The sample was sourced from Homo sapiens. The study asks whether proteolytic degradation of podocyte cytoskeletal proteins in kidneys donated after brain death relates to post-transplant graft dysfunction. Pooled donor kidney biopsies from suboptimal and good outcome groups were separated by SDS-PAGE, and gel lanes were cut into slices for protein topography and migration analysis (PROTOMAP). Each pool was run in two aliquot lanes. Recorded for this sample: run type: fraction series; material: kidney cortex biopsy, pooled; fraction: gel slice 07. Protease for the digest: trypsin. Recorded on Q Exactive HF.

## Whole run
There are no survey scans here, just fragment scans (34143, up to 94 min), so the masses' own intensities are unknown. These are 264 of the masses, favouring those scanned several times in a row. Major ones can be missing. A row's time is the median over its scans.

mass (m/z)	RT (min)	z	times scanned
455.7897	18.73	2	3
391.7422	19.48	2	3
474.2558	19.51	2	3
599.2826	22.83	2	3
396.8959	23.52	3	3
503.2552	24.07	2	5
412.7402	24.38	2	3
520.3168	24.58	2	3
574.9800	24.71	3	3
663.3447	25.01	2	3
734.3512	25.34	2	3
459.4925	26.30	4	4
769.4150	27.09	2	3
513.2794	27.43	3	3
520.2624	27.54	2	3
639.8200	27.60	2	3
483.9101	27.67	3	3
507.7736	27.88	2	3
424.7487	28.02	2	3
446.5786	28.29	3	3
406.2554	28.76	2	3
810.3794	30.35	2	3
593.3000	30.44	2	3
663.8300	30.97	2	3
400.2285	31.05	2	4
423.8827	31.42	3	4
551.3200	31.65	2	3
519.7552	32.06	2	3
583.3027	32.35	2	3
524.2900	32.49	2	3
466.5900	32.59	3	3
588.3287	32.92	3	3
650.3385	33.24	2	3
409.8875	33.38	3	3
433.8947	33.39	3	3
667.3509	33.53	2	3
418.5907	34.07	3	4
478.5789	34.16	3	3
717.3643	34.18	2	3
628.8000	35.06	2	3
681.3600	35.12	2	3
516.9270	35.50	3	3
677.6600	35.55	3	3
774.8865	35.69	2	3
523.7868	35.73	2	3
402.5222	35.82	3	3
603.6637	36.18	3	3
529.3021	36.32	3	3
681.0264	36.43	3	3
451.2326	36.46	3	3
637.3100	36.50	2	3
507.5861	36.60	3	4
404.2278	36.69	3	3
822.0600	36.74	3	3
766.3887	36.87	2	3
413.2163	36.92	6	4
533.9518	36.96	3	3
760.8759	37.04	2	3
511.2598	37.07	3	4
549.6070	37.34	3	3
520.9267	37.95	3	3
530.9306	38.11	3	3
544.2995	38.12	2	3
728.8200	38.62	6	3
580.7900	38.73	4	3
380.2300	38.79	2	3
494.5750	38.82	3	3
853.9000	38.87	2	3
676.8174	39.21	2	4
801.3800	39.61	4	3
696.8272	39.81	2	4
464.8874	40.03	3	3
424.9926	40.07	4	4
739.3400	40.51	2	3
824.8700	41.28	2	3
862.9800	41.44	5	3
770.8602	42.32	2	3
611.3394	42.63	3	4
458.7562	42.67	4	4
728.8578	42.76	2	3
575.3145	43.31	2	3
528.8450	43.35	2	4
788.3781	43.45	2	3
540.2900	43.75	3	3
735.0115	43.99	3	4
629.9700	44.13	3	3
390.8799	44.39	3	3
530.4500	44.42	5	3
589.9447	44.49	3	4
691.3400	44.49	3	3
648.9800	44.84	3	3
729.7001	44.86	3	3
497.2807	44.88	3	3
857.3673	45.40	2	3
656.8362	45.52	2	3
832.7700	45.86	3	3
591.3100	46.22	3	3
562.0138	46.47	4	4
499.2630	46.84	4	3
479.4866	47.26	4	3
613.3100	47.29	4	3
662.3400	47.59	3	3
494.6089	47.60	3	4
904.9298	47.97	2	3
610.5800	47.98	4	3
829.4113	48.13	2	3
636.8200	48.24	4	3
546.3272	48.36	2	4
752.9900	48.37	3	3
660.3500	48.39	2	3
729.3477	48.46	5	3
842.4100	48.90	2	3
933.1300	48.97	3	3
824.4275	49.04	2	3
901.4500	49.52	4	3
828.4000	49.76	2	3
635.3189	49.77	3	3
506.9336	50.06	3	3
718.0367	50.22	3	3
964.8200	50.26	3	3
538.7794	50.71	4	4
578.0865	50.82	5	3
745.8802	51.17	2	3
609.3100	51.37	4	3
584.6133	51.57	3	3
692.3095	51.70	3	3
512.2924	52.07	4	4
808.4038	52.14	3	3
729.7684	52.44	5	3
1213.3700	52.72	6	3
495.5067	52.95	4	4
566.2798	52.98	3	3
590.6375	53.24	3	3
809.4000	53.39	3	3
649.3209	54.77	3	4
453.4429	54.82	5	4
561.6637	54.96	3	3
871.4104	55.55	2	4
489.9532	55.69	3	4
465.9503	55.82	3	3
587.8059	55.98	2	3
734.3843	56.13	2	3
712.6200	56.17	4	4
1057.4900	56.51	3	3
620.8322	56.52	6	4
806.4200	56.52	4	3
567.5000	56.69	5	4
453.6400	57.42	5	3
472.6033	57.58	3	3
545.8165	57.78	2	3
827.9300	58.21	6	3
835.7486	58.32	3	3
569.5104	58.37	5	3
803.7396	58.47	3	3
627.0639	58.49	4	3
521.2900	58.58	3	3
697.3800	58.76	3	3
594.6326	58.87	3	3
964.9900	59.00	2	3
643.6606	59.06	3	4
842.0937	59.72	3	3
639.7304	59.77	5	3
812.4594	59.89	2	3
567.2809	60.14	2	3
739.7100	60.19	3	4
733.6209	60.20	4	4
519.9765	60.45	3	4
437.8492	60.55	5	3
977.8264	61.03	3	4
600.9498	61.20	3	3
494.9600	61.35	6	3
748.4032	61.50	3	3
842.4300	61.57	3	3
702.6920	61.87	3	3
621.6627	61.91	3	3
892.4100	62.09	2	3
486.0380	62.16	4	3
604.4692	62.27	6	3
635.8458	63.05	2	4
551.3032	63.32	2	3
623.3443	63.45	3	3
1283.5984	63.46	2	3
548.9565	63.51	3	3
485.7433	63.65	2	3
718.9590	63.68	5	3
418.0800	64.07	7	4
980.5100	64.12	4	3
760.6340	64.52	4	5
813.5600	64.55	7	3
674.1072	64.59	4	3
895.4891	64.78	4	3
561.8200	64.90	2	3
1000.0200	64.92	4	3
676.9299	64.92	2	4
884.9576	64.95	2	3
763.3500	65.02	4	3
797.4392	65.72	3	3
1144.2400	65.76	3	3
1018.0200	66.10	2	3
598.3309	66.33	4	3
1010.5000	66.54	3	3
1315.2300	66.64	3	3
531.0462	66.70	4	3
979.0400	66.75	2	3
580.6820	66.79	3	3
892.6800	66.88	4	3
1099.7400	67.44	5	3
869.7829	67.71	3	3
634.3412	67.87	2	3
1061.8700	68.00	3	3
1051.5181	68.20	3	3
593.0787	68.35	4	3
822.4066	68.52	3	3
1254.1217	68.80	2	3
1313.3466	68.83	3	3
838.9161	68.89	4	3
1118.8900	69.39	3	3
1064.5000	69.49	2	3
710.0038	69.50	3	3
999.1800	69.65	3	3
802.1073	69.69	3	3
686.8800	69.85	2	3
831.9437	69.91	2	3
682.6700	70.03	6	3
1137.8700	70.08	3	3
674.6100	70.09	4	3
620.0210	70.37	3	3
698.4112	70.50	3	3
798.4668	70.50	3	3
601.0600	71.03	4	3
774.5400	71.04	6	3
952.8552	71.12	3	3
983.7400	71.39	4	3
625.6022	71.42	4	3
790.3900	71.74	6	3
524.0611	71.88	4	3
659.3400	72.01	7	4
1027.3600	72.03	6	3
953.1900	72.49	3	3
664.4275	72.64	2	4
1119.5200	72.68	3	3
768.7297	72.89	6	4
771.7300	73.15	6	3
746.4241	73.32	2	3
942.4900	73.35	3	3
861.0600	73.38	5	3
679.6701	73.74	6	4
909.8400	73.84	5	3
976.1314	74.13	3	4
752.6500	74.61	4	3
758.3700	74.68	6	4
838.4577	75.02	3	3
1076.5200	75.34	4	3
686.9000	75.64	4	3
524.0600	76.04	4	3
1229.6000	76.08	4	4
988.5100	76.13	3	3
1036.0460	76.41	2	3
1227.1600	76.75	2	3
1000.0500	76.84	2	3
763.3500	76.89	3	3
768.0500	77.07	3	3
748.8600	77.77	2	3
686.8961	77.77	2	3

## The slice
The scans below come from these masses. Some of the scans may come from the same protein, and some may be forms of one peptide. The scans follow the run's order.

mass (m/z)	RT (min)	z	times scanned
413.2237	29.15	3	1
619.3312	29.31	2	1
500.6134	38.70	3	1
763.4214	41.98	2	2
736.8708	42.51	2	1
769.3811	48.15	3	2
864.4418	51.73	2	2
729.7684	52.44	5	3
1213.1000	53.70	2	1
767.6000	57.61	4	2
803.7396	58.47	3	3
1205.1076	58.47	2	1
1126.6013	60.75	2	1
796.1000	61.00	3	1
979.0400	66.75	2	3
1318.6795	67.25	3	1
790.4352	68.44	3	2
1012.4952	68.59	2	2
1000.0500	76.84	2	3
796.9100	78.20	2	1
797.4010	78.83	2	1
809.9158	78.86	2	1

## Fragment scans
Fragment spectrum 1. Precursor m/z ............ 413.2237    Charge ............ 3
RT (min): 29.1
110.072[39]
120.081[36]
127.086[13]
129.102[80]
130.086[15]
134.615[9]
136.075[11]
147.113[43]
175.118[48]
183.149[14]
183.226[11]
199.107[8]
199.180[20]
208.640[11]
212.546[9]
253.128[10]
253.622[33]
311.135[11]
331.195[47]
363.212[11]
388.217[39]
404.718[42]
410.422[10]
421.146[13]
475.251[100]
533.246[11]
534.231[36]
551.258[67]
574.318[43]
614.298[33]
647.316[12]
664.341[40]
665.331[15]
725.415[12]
Matches:
1. QDHGLIVSGPSK, probability 99%
Source protein: Cadherin-16 (CDH16, O75309)
Interpreted peaks:
y1: 147.113
y3: 331.195
y4: 388.217
y5: 475.251
y6: 574.318
b5: 551.258
b6: 664.341
y1-H2O: 129.102
y1-NH3: 130.086
b4-NH3: 421.146
b5-H2O: 533.246
b5-NH3: 534.231
b6-NH3: 647.316
imm(H): 110.072

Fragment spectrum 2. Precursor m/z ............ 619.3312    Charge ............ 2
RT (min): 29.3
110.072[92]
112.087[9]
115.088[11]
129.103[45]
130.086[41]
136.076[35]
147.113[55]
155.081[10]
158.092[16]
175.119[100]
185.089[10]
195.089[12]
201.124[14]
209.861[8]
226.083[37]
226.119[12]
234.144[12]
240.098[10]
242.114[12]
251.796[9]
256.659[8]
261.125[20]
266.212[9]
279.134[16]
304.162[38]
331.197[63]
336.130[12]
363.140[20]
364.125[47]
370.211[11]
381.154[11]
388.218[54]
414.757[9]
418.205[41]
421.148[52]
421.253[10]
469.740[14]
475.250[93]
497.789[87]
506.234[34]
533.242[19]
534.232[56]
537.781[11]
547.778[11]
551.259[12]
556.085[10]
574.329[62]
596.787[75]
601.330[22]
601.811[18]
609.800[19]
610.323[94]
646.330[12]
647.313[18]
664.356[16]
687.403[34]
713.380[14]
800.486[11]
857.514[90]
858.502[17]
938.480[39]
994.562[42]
Same neutral mass as scan 1, in a different charge state and at about the same time. Recurring here: that scan's b5, y1, y3, y4, y5 and y6.
Matches:
1. QDHGLIVSGPSK, probability 99%
Source protein: Cadherin-16 (CDH16, O75309)
Interpreted peaks:
y1: 147.113
y2: 234.144
y3: 331.197
y4: 388.218
y5: 475.250
y6: 574.329
y7: 687.403
y8: 800.486
y9: 857.514
y10: 994.562
y10^2: 497.789
b3: 381.154
b5: 551.259
y1-H2O: 129.103
y1-NH3: 130.086
y4-H2O: 370.211
b2-H2O: 226.083
b3-H2O: 363.140
b3-NH3: 364.125
b4-NH3: 421.148
b5-H2O: 533.242
b5-NH3: 534.232
b6-H2O: 646.330
b6-NH3: 647.313
parent-H2O^2: 610.323
int(GP): 155.081
int(HG): 195.089
int(SGP): 242.114
int(HGLI): 421.253
imm(H): 110.072

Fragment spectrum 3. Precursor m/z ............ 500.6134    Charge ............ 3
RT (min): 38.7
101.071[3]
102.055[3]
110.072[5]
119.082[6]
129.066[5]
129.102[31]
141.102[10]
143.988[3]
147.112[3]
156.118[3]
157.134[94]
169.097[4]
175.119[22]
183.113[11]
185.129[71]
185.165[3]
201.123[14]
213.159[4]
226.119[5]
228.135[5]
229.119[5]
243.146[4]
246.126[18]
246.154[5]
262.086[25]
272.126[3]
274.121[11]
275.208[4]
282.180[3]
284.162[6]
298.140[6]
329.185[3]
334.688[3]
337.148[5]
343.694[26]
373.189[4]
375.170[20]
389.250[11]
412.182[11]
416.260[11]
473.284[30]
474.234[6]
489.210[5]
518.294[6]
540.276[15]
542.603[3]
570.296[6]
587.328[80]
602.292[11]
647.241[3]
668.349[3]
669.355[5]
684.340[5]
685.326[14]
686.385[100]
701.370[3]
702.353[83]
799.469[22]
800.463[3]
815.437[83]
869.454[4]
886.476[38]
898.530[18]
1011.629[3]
Matches:
1. AGVTC[Carbamidomethyl]IVLPAENKK, probability 99%
Source protein: Lon protease homolog, mitochondrial (LONP1, P36776)
Interpreted peaks:
y1: 147.112
y2: 275.208
y3: 389.250
y4: 518.294
y6: 686.385
y6^2: 343.694
y7: 799.469
y8: 898.530
y9: 1011.629
b2: 129.066
b3: 228.135
b4: 329.185
b5: 489.210
b6: 602.292
b7: 701.370
y1-H2O: 129.102
y6-NH3: 669.355
y6-H2O^2: 334.688
b13-H2O^2: 668.349
a2: 101.071
int(LPA): 282.180
int(PAE): 298.140
int(C[Carbamidomethyl]IV): 373.189
int(TC[Carbamidomethyl]I): 375.170
int(PAEN): 412.182
int(PAENK): 540.276
imm(E): 102.055

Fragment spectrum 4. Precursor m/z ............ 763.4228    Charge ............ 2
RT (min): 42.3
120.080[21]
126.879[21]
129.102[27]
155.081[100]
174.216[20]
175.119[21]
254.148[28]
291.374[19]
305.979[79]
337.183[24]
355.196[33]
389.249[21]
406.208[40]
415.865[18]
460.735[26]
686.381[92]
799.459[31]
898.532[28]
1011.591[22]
Against scan 3, this peptide measures about 26.01 Da heavier. Recurring here: that scan's y3, y6, y7 and y8. Moved by the same mass: scan 3's b2 to 155.081, b3 to 254.148, b4 to 355.196.
Matches:
1. [Delta:H(2)C(2)]-AGVTC[Carbamidomethyl]IVLPAENKK, probability 85%
Source protein: Lon protease homolog, mitochondrial (LONP1, P36776)
Interpreted peaks:
y3: 389.249
y6: 686.381
y7: 799.459
y8: 898.532
b2: 155.081
b3: 254.148
b4: 355.196
y1-H2O: 129.102
b4-H2O: 337.183

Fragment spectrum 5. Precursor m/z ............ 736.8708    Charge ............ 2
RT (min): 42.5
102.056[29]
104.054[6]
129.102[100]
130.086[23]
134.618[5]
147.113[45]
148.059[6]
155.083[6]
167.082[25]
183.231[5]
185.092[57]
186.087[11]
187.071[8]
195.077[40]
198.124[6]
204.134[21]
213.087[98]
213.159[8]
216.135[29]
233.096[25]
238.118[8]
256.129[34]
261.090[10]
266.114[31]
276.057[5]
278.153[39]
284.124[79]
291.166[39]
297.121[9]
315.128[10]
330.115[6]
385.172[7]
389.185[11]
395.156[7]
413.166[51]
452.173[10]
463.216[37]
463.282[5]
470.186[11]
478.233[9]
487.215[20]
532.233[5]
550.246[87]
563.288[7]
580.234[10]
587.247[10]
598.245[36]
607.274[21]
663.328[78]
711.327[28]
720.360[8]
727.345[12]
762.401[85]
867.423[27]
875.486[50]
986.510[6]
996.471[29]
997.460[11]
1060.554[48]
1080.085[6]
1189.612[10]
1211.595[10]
Matches:
1. [Delta:H(2)C(2)]-EGAEGQIVLSGDSGK, probability 90%
Source protein: Cadherin-16 (CDH16, O75309)
Interpreted peaks:
y1: 147.113
y2: 204.134
y3: 291.166
y5: 463.216
y6: 550.246
y7: 663.328
y8: 762.401
y9: 875.486
y11: 1060.554
y12: 1189.612
b2: 213.087
b3: 284.124
b4: 413.166
b5: 470.186
b6: 598.245
b7: 711.327
y1-H2O: 129.102
y1-NH3: 130.086
y6-H2O: 532.233
y10-NH3: 986.510
b2-H2O: 195.077
b3-H2O: 266.114
b4-H2O: 395.156
b5-H2O: 452.173
b6-H2O: 580.234
a2: 185.092
a3: 256.129
a4: 385.172
int(GQ): 186.087
int(EG): 187.071
int(IV): 213.159
int(EGQ-H2O): 297.121
int(EGQ): 315.128
imm(E): 102.056

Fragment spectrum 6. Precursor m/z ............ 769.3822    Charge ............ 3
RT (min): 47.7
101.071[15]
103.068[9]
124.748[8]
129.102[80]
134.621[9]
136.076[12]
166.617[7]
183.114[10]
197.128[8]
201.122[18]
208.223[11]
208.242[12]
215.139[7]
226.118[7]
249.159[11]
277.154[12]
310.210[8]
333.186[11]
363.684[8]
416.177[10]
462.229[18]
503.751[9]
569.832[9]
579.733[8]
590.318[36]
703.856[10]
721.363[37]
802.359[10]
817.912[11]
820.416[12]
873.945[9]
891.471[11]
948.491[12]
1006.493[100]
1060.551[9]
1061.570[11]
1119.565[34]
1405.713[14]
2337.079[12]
Matches:
1. GDKDGSLEVTGQLGEVMKESAR, probability 90%
Source protein: Lon protease homolog, mitochondrial (LONP1, P36776)
Interpreted peaks:
y3: 333.186
y4: 462.229
y5: 590.318
y6: 721.363
y9: 1006.493
y9^2: 503.751
y10: 1119.565
y13: 1405.713
y16^2: 873.945
b4: 416.177
b8: 802.359
int(SL-H2O): 183.114
int(SL): 201.122
imm(Q): 101.071

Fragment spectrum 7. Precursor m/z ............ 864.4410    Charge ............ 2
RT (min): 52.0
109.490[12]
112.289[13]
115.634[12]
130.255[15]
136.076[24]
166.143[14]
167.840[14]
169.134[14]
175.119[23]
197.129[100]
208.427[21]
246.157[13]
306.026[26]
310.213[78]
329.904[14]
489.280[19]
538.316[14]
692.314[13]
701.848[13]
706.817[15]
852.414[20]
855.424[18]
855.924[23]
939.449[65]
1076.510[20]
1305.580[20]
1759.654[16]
Matches:
1. [Delta:H(2)C(2)]-LGLLDNHSSEFNVTR, probability 90%
Source protein: Lon protease homolog, mitochondrial (LONP1, P36776)
Interpreted peaks:
y1: 175.119
y4: 489.280
y7: 852.414
y8: 939.449
y9: 1076.510
y11: 1305.580
b2: 197.129
b3: 310.213
b5: 538.316
a2: 169.134
parent-H2O^2: 855.424
parent-NH3^2: 855.924

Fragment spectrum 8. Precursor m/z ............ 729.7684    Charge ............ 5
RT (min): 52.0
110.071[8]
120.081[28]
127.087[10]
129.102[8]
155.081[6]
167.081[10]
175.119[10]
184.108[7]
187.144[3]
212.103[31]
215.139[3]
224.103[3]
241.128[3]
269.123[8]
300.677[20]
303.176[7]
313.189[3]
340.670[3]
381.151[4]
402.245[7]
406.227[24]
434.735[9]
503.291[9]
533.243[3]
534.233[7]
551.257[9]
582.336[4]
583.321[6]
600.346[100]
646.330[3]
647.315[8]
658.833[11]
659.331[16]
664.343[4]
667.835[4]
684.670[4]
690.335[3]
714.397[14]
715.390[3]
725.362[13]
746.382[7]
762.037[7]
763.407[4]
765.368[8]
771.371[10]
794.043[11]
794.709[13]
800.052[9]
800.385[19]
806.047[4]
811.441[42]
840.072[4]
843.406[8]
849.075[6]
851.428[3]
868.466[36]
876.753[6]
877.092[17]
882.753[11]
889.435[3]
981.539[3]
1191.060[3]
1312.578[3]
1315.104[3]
Matches:
1. QDHGLIVSGPSKDPDLASGHGPYSFTLGPNPTVQR, probability 90%
Source protein: Cadherin-16 (CDH16, O75309)
Interpreted peaks:
y1: 175.119
y2: 303.176
y3: 402.245
y4: 503.291
y5: 600.346
y5^2: 300.677
y6: 714.397
y7: 811.441
y7^2: 406.227
y8: 868.466
y8^2: 434.735
y9: 981.539
b3: 381.151
b5: 551.257
b6: 664.343
b7: 763.407
b13^2: 667.835
b21^3: 690.335
b24^3: 806.047
y5-H2O: 582.336
y5-NH3: 583.321
y8-NH3: 851.428
b5-H2O: 533.243
b5-NH3: 534.233
b6-H2O: 646.330
b6-NH3: 647.315
b7-NH3: 746.382
b9-H2O: 889.435
b13-H2O^2: 658.833
b13-NH3^2: 659.331
b15-NH3^2: 765.368
int(GP-CO): 127.087
int(GP): 155.081
int(PN-CO): 184.108
int(TL-CO): 187.144
int(PN): 212.103
int(TL): 215.139
int(GPN): 269.123
int(PSK): 313.189
imm(H): 110.071
imm(F): 120.081

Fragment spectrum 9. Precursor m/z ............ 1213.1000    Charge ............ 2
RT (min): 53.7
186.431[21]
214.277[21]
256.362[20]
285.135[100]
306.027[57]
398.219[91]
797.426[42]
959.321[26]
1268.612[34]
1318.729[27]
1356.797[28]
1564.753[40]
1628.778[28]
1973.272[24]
Matches:
1. FHILSQAPAQPSPDM[Oxidation]FQLEPR, probability 60%
Source protein: Cadherin-16 (CDH16, O75309), if the peptide is right
Interpreted peaks:
y14: 1628.778
b2: 285.135
b3: 398.219
b7: 797.426

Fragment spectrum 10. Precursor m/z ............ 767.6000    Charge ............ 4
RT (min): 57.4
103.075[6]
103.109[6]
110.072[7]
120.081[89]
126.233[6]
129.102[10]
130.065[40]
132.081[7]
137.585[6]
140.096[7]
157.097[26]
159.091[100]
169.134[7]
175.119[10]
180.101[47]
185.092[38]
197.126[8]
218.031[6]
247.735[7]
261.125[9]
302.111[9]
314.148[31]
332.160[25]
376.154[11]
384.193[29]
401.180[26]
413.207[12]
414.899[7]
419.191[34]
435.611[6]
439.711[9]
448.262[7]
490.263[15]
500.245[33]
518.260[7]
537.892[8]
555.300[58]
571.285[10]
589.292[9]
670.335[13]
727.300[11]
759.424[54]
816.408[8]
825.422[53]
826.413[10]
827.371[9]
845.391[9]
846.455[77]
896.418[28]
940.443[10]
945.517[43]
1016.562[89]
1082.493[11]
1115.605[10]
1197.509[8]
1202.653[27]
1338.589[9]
Matches:
1. LM[Oxidation]DFAIERGDTEGTFGLDWEPDSGHVR selected as M+1, probability 90%
Source protein: Cadherin-16 (CDH16, O75309)
Interpreted peaks:
y1: 175.119
y5: 555.300
y6: 670.335
y7^2: 384.193
y8: 896.418
y9: 1082.493
y10: 1197.509
b2: 261.125
b3: 376.154
y8-H2O^2: 439.711
b2-CH4SO: 197.126
imm(H): 110.072
imm(F): 120.081
imm(W): 159.091

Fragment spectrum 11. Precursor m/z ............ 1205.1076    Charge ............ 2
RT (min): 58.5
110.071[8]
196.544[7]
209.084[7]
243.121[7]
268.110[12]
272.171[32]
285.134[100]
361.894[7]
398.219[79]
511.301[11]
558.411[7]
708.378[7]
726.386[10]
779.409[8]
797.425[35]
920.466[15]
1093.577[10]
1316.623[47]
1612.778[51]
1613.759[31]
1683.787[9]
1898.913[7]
Matches:
1. FHILSQAPAQPSPDMFQLEPR, probability 90%
Source protein: Cadherin-16 (CDH16, O75309)
Interpreted peaks:
y2: 272.171
y7: 920.466
y11: 1316.623
y14: 1612.778
y15: 1683.787
y17: 1898.913
b2: 285.134
b3: 398.219
b4: 511.301
b6: 726.386
b7: 797.425
b10: 1093.577
b6-H2O: 708.378
b7-H2O: 779.409
imm(H): 110.071

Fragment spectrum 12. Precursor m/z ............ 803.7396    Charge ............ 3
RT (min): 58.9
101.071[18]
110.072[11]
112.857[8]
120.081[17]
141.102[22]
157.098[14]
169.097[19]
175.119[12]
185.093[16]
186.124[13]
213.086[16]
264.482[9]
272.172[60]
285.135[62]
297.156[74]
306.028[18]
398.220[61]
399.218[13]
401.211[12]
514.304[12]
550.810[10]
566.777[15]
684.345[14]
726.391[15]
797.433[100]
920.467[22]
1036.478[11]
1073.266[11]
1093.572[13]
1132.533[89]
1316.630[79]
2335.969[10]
The same neutral mass as scan 11, in a different charge state and at about the same time. Shared peaks include that scan's b2, b3, b6, b7, b10, y2, y7 and y11.
Matches:
1. FHILSQAPAQPSPDMFQLEPR, probability 99%
Source protein: Cadherin-16 (CDH16, O75309)
Interpreted peaks:
y1: 175.119
y2: 272.172
y3: 401.211
y4: 514.304
y7: 920.467
y9: 1132.533
y9^2: 566.777
y11: 1316.630
b2: 285.135
b3: 398.220
b6: 726.391
b7: 797.433
b7^2: 399.218
b10: 1093.572
int(AP-CO): 141.102
int(PS-CO): 157.098
int(AP): 169.097
int(PS): 185.093
int(PD): 213.086
int(QAP): 297.156
imm(Q): 101.071
imm(H): 110.072
imm(F): 120.081

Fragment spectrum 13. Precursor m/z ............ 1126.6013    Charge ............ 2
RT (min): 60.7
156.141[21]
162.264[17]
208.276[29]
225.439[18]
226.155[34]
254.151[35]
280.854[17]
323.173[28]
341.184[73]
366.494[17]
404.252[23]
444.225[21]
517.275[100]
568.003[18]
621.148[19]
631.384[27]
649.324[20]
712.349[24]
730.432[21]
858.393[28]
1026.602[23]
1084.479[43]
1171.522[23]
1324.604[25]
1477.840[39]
Matches:
1. [Delta:H(2)C(2)]-NLSYEAAPSHEVVVVVQSVAK, probability 35%
Source protein: Cadherin-16 (CDH16, O75309), if the peptide is right
Interpreted peaks:
y4: 404.252
y6: 631.384
y14: 1477.840
b2: 254.151
b3: 341.184
b12: 1324.604
b13^2: 712.349
b3-H2O: 323.173
a2: 226.155

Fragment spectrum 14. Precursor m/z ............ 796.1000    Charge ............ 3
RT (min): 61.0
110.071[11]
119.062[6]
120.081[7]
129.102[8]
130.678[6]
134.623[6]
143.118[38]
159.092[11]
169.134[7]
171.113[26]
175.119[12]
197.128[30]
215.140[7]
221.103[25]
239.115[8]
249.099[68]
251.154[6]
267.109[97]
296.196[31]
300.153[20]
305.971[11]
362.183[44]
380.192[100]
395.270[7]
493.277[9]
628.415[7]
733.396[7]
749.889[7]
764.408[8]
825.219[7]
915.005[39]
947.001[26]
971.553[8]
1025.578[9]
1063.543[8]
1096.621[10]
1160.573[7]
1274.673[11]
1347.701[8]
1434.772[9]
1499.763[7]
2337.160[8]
Matches:
1. EHIIPVVVSHNAQM[Oxidation]WQLLVR selected as M+1, probability 90%
Source protein: Cadherin-16 (CDH16, O75309)
Interpreted peaks:
y1: 175.119
y5: 628.415
y10: 1274.673
y12^2: 749.889
y16^2: 947.001
b2: 267.109
b3: 380.192
b4: 493.277
y9-CH4SO: 1096.621
y12-CH4SO: 1434.772
b2-H2O: 249.099
b3-H2O: 362.183
a2: 239.115
int(PV-CO): 169.134
int(PV): 197.128
int(PVV): 296.196
imm(H): 110.071
imm(W): 159.092

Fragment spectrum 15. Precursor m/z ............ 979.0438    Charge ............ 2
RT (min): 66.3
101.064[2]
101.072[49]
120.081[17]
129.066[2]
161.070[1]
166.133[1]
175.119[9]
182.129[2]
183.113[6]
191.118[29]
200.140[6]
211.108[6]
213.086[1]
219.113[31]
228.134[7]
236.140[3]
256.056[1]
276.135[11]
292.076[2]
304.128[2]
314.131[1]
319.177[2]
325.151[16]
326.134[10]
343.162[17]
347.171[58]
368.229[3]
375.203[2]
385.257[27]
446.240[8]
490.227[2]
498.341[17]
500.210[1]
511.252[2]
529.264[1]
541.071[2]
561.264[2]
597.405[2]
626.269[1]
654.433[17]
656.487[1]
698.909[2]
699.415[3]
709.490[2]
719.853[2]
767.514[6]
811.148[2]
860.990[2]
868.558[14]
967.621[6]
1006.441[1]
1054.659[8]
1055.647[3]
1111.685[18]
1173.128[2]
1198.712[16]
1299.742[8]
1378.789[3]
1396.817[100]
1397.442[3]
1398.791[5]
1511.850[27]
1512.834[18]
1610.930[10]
Matches:
1. AFQVDPTSGSVTLGVLPLR, probability 99%
Source protein: Cadherin-16 (CDH16, O75309)
Interpreted peaks:
y1: 175.119
y3: 385.257
y4: 498.341
y5: 597.405
y6: 654.433
y7: 767.514
y8: 868.558
y9: 967.621
y10: 1054.659
y11: 1111.685
y12: 1198.712
y13: 1299.742
y14: 1396.817
y14^2: 698.909
y15: 1511.850
y16: 1610.930
b2: 219.113
b3: 347.171
b4: 446.240
b5: 561.264
y3-NH3: 368.229
y14-H2O: 1378.789
y17-H2O^2: 860.990
a2: 191.118
a3: 319.177
int(QV-CO): 200.140
int(DP): 213.086
int(QV): 228.134
int(FQ): 276.135
int(QVD): 343.162
int(FQV): 375.203
int(FQVD): 490.227
int(PTSGSV): 529.264
imm(Q): 101.072
imm(F): 120.081
y14^2 13C: 699.415

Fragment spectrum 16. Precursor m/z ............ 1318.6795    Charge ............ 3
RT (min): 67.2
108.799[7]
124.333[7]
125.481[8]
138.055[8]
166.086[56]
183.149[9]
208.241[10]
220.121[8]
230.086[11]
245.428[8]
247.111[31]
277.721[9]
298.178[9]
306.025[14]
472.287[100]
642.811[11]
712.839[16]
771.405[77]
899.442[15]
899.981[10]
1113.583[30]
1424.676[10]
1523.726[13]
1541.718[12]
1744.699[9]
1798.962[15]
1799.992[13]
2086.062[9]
Matches:
1. VM[Oxidation]PPPKLDQESYEASVPISAPAGSFLLTIQPSDPISR, probability 60%
Source protein: Cadherin-16 (CDH16, O75309), if the peptide is right
Interpreted peaks:
y4: 472.287
y7: 771.405
y8: 899.442
y10: 1113.583
y17: 1798.962
y17^2: 899.981
b2: 247.111

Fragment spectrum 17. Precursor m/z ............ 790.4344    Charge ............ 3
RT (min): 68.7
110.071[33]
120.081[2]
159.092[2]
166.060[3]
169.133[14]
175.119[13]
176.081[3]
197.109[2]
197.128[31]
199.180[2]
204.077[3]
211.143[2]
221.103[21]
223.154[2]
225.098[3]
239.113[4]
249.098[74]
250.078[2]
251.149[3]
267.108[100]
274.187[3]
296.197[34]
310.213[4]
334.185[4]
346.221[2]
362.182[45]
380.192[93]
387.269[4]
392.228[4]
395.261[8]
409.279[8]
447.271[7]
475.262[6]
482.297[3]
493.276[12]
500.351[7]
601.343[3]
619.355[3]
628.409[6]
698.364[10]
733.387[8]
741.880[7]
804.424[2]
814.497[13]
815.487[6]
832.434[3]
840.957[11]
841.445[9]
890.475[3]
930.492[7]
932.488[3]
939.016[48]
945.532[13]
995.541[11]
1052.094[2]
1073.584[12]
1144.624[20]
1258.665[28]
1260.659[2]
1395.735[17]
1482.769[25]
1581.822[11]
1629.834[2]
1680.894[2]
Matches:
1. EHIIPVVVSHNAQMWQLLVR, probability 99%
Source protein: Cadherin-16 (CDH16, O75309)
Interpreted peaks:
y1: 175.119
y2: 274.187
y3: 387.269
y4: 500.351
y5: 628.409
y6: 814.497
y7: 945.532
y8: 1073.584
y9: 1144.624
y10: 1258.665
y11: 1395.735
y11^2: 698.364
y12: 1482.769
y12^2: 741.880
y13: 1581.822
y14: 1680.894
y14^2: 840.957
y15^2: 890.475
y16^2: 939.016
y17^2: 995.541
y18^2: 1052.094
b2: 267.108
b3: 380.192
b4: 493.276
y14-NH3^2: 832.434
y16-NH3^2: 930.492
b2-H2O: 249.098
b3-H2O: 362.182
b4-H2O: 475.262
a2: 239.113
int(PV-CO): 169.133
int(PV): 197.128
int(IP): 211.143
int(HI-CO): 223.154
int(SH): 225.098
int(HI): 251.149
int(PVV): 296.197
int(IPV): 310.213
int(PVVV): 395.261
int(IPVV): 409.279
int(PVVVS): 482.297
int(PVVVSH): 619.355
imm(H): 110.071
imm(W): 159.092

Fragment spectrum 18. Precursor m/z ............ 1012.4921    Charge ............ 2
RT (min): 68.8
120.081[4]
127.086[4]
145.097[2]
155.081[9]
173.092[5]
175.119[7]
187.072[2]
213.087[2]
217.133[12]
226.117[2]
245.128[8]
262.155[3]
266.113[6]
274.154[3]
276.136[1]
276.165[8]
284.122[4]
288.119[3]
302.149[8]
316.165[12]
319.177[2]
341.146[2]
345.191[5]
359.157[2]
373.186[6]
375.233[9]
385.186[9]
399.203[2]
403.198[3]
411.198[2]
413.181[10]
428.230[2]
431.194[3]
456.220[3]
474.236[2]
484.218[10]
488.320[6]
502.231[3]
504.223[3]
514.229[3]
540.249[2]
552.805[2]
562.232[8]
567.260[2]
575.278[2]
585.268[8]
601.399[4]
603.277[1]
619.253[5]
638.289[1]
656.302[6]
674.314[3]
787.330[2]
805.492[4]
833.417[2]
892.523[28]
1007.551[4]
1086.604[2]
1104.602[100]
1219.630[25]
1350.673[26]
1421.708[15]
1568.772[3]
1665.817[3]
Matches:
1. ATEGPFAMDPDSGFLLVTR, probability 99%
Source protein: Cadherin-16 (CDH16, O75309)
Interpreted peaks:
y1: 175.119
y2: 276.165
y3: 375.233
y4: 488.320
y5: 601.399
y7: 805.492
y8: 892.523
y9: 1007.551
y10: 1104.602
y10^2: 552.805
y11: 1219.630
y12: 1350.673
y13: 1421.708
y14: 1568.772
y15: 1665.817
y15^2: 833.417
b2: 173.092
b4: 359.157
b6: 603.277
b7: 674.314
b2-H2O: 155.081
b3-H2O: 284.122
b4-H2O: 341.146
b6-H2O: 585.268
b7-H2O: 656.302
a2: 145.097
a6: 575.278
int(EG): 187.072
int(DP): 213.087
int(PF-CO): 217.133
int(PF): 245.128
int(TEG): 288.119
int(GPF): 302.149
int(PFA): 316.165
int(GPFA): 373.186
int(EGPF): 431.194
int(PFAMD): 562.232
imm(F): 120.081

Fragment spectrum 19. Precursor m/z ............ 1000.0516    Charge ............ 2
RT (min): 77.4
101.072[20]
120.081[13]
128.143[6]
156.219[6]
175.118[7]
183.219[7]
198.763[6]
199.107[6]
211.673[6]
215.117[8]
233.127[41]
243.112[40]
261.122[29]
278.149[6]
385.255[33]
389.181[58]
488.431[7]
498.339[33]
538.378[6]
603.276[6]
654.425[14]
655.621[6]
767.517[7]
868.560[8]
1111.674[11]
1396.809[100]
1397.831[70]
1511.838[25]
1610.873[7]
Compared with scan 15, this peptide measures about 42.02 Da heavier. The peaks in common include scan 15's y3, y4, y6, y7, y8, y11, y14 and y15. Moved by the same mass: scan 15's b2 to 261.122, b3 to 389.181, b5 to 603.276.
Matches:
1. [Acetyl]-AFQVDPTSGSVTLGVLPLR, probability 85%
Source protein: Cadherin-16 (CDH16, O75309)
Interpreted peaks:
y1: 175.118
y3: 385.255
y4: 498.339
y6: 654.425
y7: 767.517
y8: 868.560
y11: 1111.674
y14: 1396.809
y15: 1511.838
b2: 261.122
b3: 389.181
b5: 603.276
b2-H2O: 243.112
a2: 233.127
int(PT): 199.107
imm(Q): 101.072
imm(F): 120.081

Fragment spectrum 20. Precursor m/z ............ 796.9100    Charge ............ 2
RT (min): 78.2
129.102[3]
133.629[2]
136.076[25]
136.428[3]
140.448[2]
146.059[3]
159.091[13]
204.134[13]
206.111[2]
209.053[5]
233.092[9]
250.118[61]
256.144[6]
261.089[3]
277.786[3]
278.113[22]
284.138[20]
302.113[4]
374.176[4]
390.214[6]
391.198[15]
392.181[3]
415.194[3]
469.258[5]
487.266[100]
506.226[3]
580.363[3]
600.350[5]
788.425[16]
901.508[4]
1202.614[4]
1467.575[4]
Matches:
1. NYLDWLTSIPWGK, probability 99%
Source protein: Lon protease homolog, mitochondrial (LONP1, P36776)
Interpreted peaks:
y2: 204.134
y3: 390.214
y4: 487.266
y5: 600.350
y7: 788.425
y8: 901.508
y10: 1202.614
b2: 278.113
b3: 391.198
b4: 506.226
y1-H2O: 129.102
y4-H2O: 469.258
b2-NH3: 261.089
b3-NH3: 374.176
a2: 250.118
int(PW-CO): 256.144
int(PW): 284.138
int(DW): 302.113
int(YLD): 392.181
int(LDW): 415.194
imm(Y): 136.076
imm(W): 159.091

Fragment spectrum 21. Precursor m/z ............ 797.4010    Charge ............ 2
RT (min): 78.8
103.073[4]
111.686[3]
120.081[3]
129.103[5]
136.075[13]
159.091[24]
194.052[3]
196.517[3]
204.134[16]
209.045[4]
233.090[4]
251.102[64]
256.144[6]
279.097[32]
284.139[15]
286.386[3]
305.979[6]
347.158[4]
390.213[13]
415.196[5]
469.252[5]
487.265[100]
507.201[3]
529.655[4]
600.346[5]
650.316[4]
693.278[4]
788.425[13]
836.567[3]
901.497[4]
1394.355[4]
Relative to scan 20, the neutral mass is about 0.98 Da heavier. Shared peaks include scan 20's y2, y3, y4, y5, y7 and y8. Shifted by that mass: scan 20's b2 to 279.097, b4 to 507.201.
Matches:
1. N[Deamidated]YLDWLTSIPWGK, probability 98%
Source protein: Lon protease homolog, mitochondrial (LONP1, P36776)
Interpreted peaks:
y2: 204.134
y3: 390.213
y4: 487.265
y5: 600.346
y7: 788.425
y8: 901.497
b2: 279.097
b4: 507.201
b5: 693.278
y1-H2O: 129.103
y4-H2O: 469.252
a2: 251.102
int(PW-CO): 256.144
int(PW): 284.139
int(LDW): 415.196
imm(Y): 136.075
imm(W): 159.091

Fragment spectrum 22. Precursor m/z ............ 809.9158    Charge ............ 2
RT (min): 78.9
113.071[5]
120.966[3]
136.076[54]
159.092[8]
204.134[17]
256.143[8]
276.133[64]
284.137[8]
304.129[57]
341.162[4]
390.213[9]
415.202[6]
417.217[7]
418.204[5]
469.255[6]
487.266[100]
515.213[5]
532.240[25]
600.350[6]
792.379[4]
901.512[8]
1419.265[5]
Compared with scan 20, the neutral mass is about 26.01 Da heavier. Recurring here: scan 20's y2, y3, y4, y5 and y8. Moved by the same mass: that scan's b2 to 304.129, b3 to 417.217, b4 to 532.240.
Matches:
1. [Delta:H(2)C(2)]-NYLDWLTSIPWGK, probability 85%
Source protein: Lon protease homolog, mitochondrial (LONP1, P36776)
Interpreted peaks:
y2: 204.134
y3: 390.213
y4: 487.266
y5: 600.350
y8: 901.512
b2: 304.129
b3: 417.217
b4: 532.240
y4-H2O: 469.255
b4-NH3: 515.213
a1: 113.071
a2: 276.133
int(PW-CO): 256.143
int(PW): 284.137
int(PWG): 341.162
imm(Y): 136.076
imm(W): 159.092

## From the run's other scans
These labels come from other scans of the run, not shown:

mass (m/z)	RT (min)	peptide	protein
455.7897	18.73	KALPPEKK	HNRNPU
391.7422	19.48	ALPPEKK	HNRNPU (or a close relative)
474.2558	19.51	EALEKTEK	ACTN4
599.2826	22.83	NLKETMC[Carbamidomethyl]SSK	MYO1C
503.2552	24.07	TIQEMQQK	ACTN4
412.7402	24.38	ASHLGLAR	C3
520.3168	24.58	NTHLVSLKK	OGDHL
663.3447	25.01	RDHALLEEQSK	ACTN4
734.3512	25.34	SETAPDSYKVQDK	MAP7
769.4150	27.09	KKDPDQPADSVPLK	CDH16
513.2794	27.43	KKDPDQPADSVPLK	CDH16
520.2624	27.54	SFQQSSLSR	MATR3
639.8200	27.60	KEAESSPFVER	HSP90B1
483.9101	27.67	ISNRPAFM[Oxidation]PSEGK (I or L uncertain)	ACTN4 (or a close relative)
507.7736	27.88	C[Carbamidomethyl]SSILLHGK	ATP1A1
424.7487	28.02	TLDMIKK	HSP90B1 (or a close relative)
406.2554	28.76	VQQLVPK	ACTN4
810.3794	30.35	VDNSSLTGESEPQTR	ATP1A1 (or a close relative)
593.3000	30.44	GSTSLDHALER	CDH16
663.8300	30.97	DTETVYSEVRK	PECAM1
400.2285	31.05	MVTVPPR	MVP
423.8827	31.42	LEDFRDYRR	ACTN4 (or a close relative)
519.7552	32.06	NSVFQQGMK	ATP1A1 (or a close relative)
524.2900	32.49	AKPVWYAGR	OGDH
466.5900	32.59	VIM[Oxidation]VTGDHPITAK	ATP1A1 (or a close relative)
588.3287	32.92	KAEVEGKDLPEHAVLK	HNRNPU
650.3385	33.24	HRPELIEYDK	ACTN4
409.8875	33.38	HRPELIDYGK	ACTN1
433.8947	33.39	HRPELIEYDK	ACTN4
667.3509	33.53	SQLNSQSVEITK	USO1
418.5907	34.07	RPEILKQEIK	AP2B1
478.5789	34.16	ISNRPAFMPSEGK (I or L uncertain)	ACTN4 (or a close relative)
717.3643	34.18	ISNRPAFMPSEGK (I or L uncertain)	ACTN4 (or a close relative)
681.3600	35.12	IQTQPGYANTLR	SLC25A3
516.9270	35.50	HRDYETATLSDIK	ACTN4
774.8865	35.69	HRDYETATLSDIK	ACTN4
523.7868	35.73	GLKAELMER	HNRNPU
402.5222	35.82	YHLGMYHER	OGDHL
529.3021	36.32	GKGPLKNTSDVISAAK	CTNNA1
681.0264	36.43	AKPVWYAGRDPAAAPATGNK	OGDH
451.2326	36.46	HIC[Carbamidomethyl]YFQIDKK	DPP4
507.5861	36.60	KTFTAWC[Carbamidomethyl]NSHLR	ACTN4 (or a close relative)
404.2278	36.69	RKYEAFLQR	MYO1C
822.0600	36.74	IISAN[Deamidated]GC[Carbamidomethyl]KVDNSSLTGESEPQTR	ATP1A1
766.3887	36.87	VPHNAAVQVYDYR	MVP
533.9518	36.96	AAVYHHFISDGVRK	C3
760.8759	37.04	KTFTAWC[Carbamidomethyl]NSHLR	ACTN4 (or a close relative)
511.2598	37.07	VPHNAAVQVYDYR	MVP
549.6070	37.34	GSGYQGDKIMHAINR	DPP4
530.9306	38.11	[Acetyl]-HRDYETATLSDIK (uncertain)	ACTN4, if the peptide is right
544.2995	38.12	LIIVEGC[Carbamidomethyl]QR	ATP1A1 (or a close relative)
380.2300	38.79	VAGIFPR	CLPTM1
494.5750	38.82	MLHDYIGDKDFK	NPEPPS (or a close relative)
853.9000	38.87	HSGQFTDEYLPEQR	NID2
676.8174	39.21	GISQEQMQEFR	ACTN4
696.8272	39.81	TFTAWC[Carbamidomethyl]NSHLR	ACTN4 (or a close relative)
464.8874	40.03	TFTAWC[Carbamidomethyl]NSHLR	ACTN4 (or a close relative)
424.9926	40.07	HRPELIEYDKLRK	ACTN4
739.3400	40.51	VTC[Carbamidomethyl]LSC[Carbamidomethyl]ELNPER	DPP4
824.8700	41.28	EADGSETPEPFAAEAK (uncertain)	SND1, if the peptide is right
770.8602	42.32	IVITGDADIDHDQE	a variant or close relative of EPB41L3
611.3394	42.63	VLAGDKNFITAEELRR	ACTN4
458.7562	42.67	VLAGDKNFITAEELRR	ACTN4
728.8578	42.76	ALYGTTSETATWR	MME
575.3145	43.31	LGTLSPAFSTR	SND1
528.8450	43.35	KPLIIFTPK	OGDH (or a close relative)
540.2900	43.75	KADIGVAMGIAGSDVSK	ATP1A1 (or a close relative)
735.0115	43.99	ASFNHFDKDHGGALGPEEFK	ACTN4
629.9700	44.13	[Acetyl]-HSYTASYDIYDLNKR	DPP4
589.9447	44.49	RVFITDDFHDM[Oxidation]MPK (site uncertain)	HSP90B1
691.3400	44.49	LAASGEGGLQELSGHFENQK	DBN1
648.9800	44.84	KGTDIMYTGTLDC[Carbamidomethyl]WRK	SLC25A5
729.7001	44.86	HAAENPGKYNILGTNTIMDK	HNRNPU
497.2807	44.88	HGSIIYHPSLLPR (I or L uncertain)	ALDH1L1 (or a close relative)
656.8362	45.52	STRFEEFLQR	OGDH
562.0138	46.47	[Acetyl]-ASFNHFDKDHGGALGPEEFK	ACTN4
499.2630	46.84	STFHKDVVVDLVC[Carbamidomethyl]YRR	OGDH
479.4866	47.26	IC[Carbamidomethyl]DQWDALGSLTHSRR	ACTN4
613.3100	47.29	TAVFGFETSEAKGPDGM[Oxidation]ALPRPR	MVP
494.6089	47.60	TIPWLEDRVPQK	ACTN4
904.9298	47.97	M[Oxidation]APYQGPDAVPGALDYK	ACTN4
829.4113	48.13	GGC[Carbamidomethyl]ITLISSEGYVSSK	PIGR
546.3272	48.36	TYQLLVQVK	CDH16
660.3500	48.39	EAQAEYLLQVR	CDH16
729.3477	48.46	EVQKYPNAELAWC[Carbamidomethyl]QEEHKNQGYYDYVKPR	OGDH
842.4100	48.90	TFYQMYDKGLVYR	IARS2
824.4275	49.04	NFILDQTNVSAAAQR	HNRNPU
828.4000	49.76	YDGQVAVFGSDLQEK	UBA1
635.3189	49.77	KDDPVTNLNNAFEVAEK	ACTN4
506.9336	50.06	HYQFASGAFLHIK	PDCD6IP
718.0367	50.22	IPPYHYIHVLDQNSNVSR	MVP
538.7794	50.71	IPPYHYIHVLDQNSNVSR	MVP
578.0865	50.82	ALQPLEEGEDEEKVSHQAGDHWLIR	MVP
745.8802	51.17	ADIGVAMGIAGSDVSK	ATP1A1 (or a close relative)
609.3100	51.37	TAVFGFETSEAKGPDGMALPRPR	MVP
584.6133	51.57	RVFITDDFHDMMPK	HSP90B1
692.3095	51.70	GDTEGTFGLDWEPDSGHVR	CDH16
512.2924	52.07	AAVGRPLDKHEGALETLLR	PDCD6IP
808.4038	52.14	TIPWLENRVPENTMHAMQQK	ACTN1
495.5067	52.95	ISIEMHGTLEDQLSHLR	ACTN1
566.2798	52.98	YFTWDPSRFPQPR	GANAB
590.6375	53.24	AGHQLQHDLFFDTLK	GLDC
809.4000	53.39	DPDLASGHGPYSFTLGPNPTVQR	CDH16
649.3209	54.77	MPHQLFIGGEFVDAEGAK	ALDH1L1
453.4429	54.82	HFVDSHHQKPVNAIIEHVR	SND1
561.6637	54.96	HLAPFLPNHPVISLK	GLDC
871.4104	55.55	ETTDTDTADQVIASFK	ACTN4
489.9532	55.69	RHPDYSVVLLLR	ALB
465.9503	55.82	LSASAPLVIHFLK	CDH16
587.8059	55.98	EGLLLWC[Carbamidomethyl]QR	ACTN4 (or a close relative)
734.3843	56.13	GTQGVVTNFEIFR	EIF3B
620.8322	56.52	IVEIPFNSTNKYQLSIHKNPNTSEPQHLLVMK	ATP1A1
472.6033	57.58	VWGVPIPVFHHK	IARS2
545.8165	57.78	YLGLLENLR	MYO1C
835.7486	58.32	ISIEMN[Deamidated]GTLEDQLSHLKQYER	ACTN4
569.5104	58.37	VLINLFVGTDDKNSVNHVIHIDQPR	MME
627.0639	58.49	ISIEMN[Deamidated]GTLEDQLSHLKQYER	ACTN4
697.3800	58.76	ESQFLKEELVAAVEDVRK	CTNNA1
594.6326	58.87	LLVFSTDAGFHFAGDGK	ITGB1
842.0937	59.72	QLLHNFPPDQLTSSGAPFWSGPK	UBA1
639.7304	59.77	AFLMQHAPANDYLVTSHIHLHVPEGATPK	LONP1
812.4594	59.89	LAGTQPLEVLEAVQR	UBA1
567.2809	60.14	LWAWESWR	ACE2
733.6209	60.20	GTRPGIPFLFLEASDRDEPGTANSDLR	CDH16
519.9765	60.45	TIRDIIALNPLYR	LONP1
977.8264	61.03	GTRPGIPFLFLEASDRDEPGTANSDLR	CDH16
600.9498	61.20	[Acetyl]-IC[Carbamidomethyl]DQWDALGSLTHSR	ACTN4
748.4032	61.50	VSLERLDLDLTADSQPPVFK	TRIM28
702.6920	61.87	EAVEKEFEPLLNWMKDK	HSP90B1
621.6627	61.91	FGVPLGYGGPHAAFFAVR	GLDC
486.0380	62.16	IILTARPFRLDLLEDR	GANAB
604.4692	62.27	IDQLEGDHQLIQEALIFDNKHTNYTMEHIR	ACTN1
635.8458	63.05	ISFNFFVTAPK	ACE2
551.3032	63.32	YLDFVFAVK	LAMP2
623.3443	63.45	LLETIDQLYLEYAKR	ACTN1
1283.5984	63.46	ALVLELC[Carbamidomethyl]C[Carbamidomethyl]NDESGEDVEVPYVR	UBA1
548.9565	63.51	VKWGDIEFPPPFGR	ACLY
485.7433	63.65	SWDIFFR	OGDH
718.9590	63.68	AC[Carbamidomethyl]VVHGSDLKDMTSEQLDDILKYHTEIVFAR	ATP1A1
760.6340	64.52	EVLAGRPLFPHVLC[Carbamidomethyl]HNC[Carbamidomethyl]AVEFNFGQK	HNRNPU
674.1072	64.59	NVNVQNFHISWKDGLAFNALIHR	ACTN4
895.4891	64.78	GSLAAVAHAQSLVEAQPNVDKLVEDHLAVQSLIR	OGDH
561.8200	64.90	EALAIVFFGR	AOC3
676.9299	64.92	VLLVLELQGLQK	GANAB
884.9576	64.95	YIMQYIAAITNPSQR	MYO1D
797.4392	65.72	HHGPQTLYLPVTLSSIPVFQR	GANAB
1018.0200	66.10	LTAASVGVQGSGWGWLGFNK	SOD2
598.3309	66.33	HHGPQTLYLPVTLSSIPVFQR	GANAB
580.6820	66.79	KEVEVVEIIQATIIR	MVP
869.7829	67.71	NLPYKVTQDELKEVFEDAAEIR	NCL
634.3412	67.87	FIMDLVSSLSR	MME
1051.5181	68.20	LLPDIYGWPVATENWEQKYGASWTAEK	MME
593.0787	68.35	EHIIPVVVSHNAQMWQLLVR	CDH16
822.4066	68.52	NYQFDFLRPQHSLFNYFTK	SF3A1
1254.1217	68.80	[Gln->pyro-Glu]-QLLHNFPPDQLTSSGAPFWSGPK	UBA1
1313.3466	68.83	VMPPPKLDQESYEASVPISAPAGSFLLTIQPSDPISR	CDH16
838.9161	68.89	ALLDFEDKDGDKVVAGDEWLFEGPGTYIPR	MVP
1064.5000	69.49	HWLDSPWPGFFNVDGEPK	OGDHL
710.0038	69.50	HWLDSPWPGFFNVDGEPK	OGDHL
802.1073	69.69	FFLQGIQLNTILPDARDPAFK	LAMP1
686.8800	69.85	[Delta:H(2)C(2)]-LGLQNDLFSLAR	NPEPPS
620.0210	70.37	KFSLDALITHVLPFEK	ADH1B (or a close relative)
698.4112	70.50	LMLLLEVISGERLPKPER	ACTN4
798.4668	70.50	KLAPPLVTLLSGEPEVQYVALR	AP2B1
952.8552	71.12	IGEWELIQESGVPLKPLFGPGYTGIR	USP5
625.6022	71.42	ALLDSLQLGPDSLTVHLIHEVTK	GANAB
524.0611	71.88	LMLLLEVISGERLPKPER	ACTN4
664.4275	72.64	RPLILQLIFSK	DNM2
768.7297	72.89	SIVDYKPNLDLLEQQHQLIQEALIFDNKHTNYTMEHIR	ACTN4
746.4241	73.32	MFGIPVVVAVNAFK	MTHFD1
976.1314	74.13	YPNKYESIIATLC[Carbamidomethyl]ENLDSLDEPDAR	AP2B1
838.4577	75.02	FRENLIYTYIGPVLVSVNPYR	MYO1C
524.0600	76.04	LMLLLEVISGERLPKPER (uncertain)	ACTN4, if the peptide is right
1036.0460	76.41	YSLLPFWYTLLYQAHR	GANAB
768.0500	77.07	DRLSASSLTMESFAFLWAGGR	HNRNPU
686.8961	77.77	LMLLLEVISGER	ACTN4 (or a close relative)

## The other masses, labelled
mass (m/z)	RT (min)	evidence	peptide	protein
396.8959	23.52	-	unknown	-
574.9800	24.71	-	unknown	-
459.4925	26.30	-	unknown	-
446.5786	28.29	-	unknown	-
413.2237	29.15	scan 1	QDHGLIVSGPSK	CDH16
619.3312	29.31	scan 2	QDHGLIVSGPSK	CDH16
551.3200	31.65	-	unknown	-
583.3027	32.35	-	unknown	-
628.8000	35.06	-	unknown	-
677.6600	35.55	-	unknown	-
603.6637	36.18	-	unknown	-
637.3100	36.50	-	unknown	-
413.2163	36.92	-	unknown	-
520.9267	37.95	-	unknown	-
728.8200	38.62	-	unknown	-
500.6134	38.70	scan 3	AGVTC[Carbamidomethyl]IVLPAENKK	LONP1
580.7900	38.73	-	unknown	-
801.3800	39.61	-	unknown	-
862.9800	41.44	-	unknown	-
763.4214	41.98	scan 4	[Delta:H(2)C(2)]-AGVTC[Carbamidomethyl]IVLPAENKK	LONP1
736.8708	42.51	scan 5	[Delta:H(2)C(2)]-EGAEGQIVLSGDSGK	CDH16
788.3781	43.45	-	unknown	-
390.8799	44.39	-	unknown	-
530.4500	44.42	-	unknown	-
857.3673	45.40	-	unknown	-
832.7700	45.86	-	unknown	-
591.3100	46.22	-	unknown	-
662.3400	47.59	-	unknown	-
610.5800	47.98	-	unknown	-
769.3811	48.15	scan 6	GDKDGSLEVTGQLGEVMKESAR	LONP1
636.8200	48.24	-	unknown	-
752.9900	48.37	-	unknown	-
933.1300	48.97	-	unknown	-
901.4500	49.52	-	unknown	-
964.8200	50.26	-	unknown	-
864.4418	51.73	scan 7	[Delta:H(2)C(2)]-LGLLDNHSSEFNVTR	LONP1
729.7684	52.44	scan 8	QDHGLIVSGPSKDPDLASGHGPYSFTLGPNPTVQR	CDH16
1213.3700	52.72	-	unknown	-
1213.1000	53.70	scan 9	FHILSQAPAQPSPDM[Oxidation]FQLEPR (uncertain)	CDH16, if the peptide is right
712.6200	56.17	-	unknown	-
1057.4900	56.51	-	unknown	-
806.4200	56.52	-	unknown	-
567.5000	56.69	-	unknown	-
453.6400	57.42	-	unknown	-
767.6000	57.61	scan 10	LM[Oxidation]DFAIERGDTEGTFGLDWEPDSGHVR selected as M+1	CDH16
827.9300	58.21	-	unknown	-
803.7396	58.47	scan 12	FHILSQAPAQPSPDMFQLEPR	CDH16
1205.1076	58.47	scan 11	FHILSQAPAQPSPDMFQLEPR	CDH16
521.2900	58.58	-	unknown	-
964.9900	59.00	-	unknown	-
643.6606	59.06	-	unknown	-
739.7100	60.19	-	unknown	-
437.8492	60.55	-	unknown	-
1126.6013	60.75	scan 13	[Delta:H(2)C(2)]-NLSYEAAPSHEVVVVVQSVAK (only a guess)	CDH16, if the peptide is right
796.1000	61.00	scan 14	EHIIPVVVSHNAQM[Oxidation]WQLLVR selected as M+1	CDH16
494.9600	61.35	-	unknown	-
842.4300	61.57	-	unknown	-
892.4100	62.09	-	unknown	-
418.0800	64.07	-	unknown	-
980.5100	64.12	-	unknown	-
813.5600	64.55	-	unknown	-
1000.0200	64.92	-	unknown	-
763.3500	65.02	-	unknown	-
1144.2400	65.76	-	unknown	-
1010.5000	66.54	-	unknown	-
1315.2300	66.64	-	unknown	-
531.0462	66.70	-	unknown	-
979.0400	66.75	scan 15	AFQVDPTSGSVTLGVLPLR	CDH16
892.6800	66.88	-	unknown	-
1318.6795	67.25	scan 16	VM[Oxidation]PPPKLDQESYEASVPISAPAGSFLLTIQPSDPISR (uncertain)	CDH16, if the peptide is right
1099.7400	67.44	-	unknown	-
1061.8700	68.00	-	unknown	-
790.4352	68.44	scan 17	EHIIPVVVSHNAQMWQLLVR	CDH16
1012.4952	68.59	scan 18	ATEGPFAMDPDSGFLLVTR	CDH16
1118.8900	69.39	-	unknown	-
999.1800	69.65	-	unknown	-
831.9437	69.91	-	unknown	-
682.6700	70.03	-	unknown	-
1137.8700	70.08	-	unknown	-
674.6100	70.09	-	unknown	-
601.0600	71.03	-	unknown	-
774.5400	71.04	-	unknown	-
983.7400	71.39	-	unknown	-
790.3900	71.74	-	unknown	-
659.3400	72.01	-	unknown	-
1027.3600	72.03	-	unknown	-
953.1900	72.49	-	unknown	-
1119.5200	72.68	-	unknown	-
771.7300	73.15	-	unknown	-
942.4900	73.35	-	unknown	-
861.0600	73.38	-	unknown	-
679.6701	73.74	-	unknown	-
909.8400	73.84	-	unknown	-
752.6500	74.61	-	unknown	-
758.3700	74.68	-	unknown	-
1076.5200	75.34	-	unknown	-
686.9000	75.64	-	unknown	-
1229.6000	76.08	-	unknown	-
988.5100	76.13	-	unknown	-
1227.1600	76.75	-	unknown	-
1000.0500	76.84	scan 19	[Acetyl]-AFQVDPTSGSVTLGVLPLR	CDH16
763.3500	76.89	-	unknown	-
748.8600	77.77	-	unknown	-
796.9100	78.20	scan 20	NYLDWLTSIPWGK	LONP1
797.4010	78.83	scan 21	N[Deamidated]YLDWLTSIPWGK	LONP1
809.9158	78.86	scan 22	[Delta:H(2)C(2)]-NYLDWLTSIPWGK	LONP1

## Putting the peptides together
- Scans 1, 2, 5, 8, 10, 11, 12, 14, 15, 17, 18 and 19: 8 peptides of Cadherin-16 (CDH16, O75309). These scans cover residues 49-82, 165-185, 390-408, 485-511, 680-714 and 739-758 of its 829 residues. Scans 9, 13 and 16 may belong here too.
- Scans 3, 4, 6, 7, 20, 21 and 22: 4 peptides of Lon protease homolog, mitochondrial (LONP1, P36776). These scans cover residues 445-472, 794-815 and 905-918 of its 959 residues.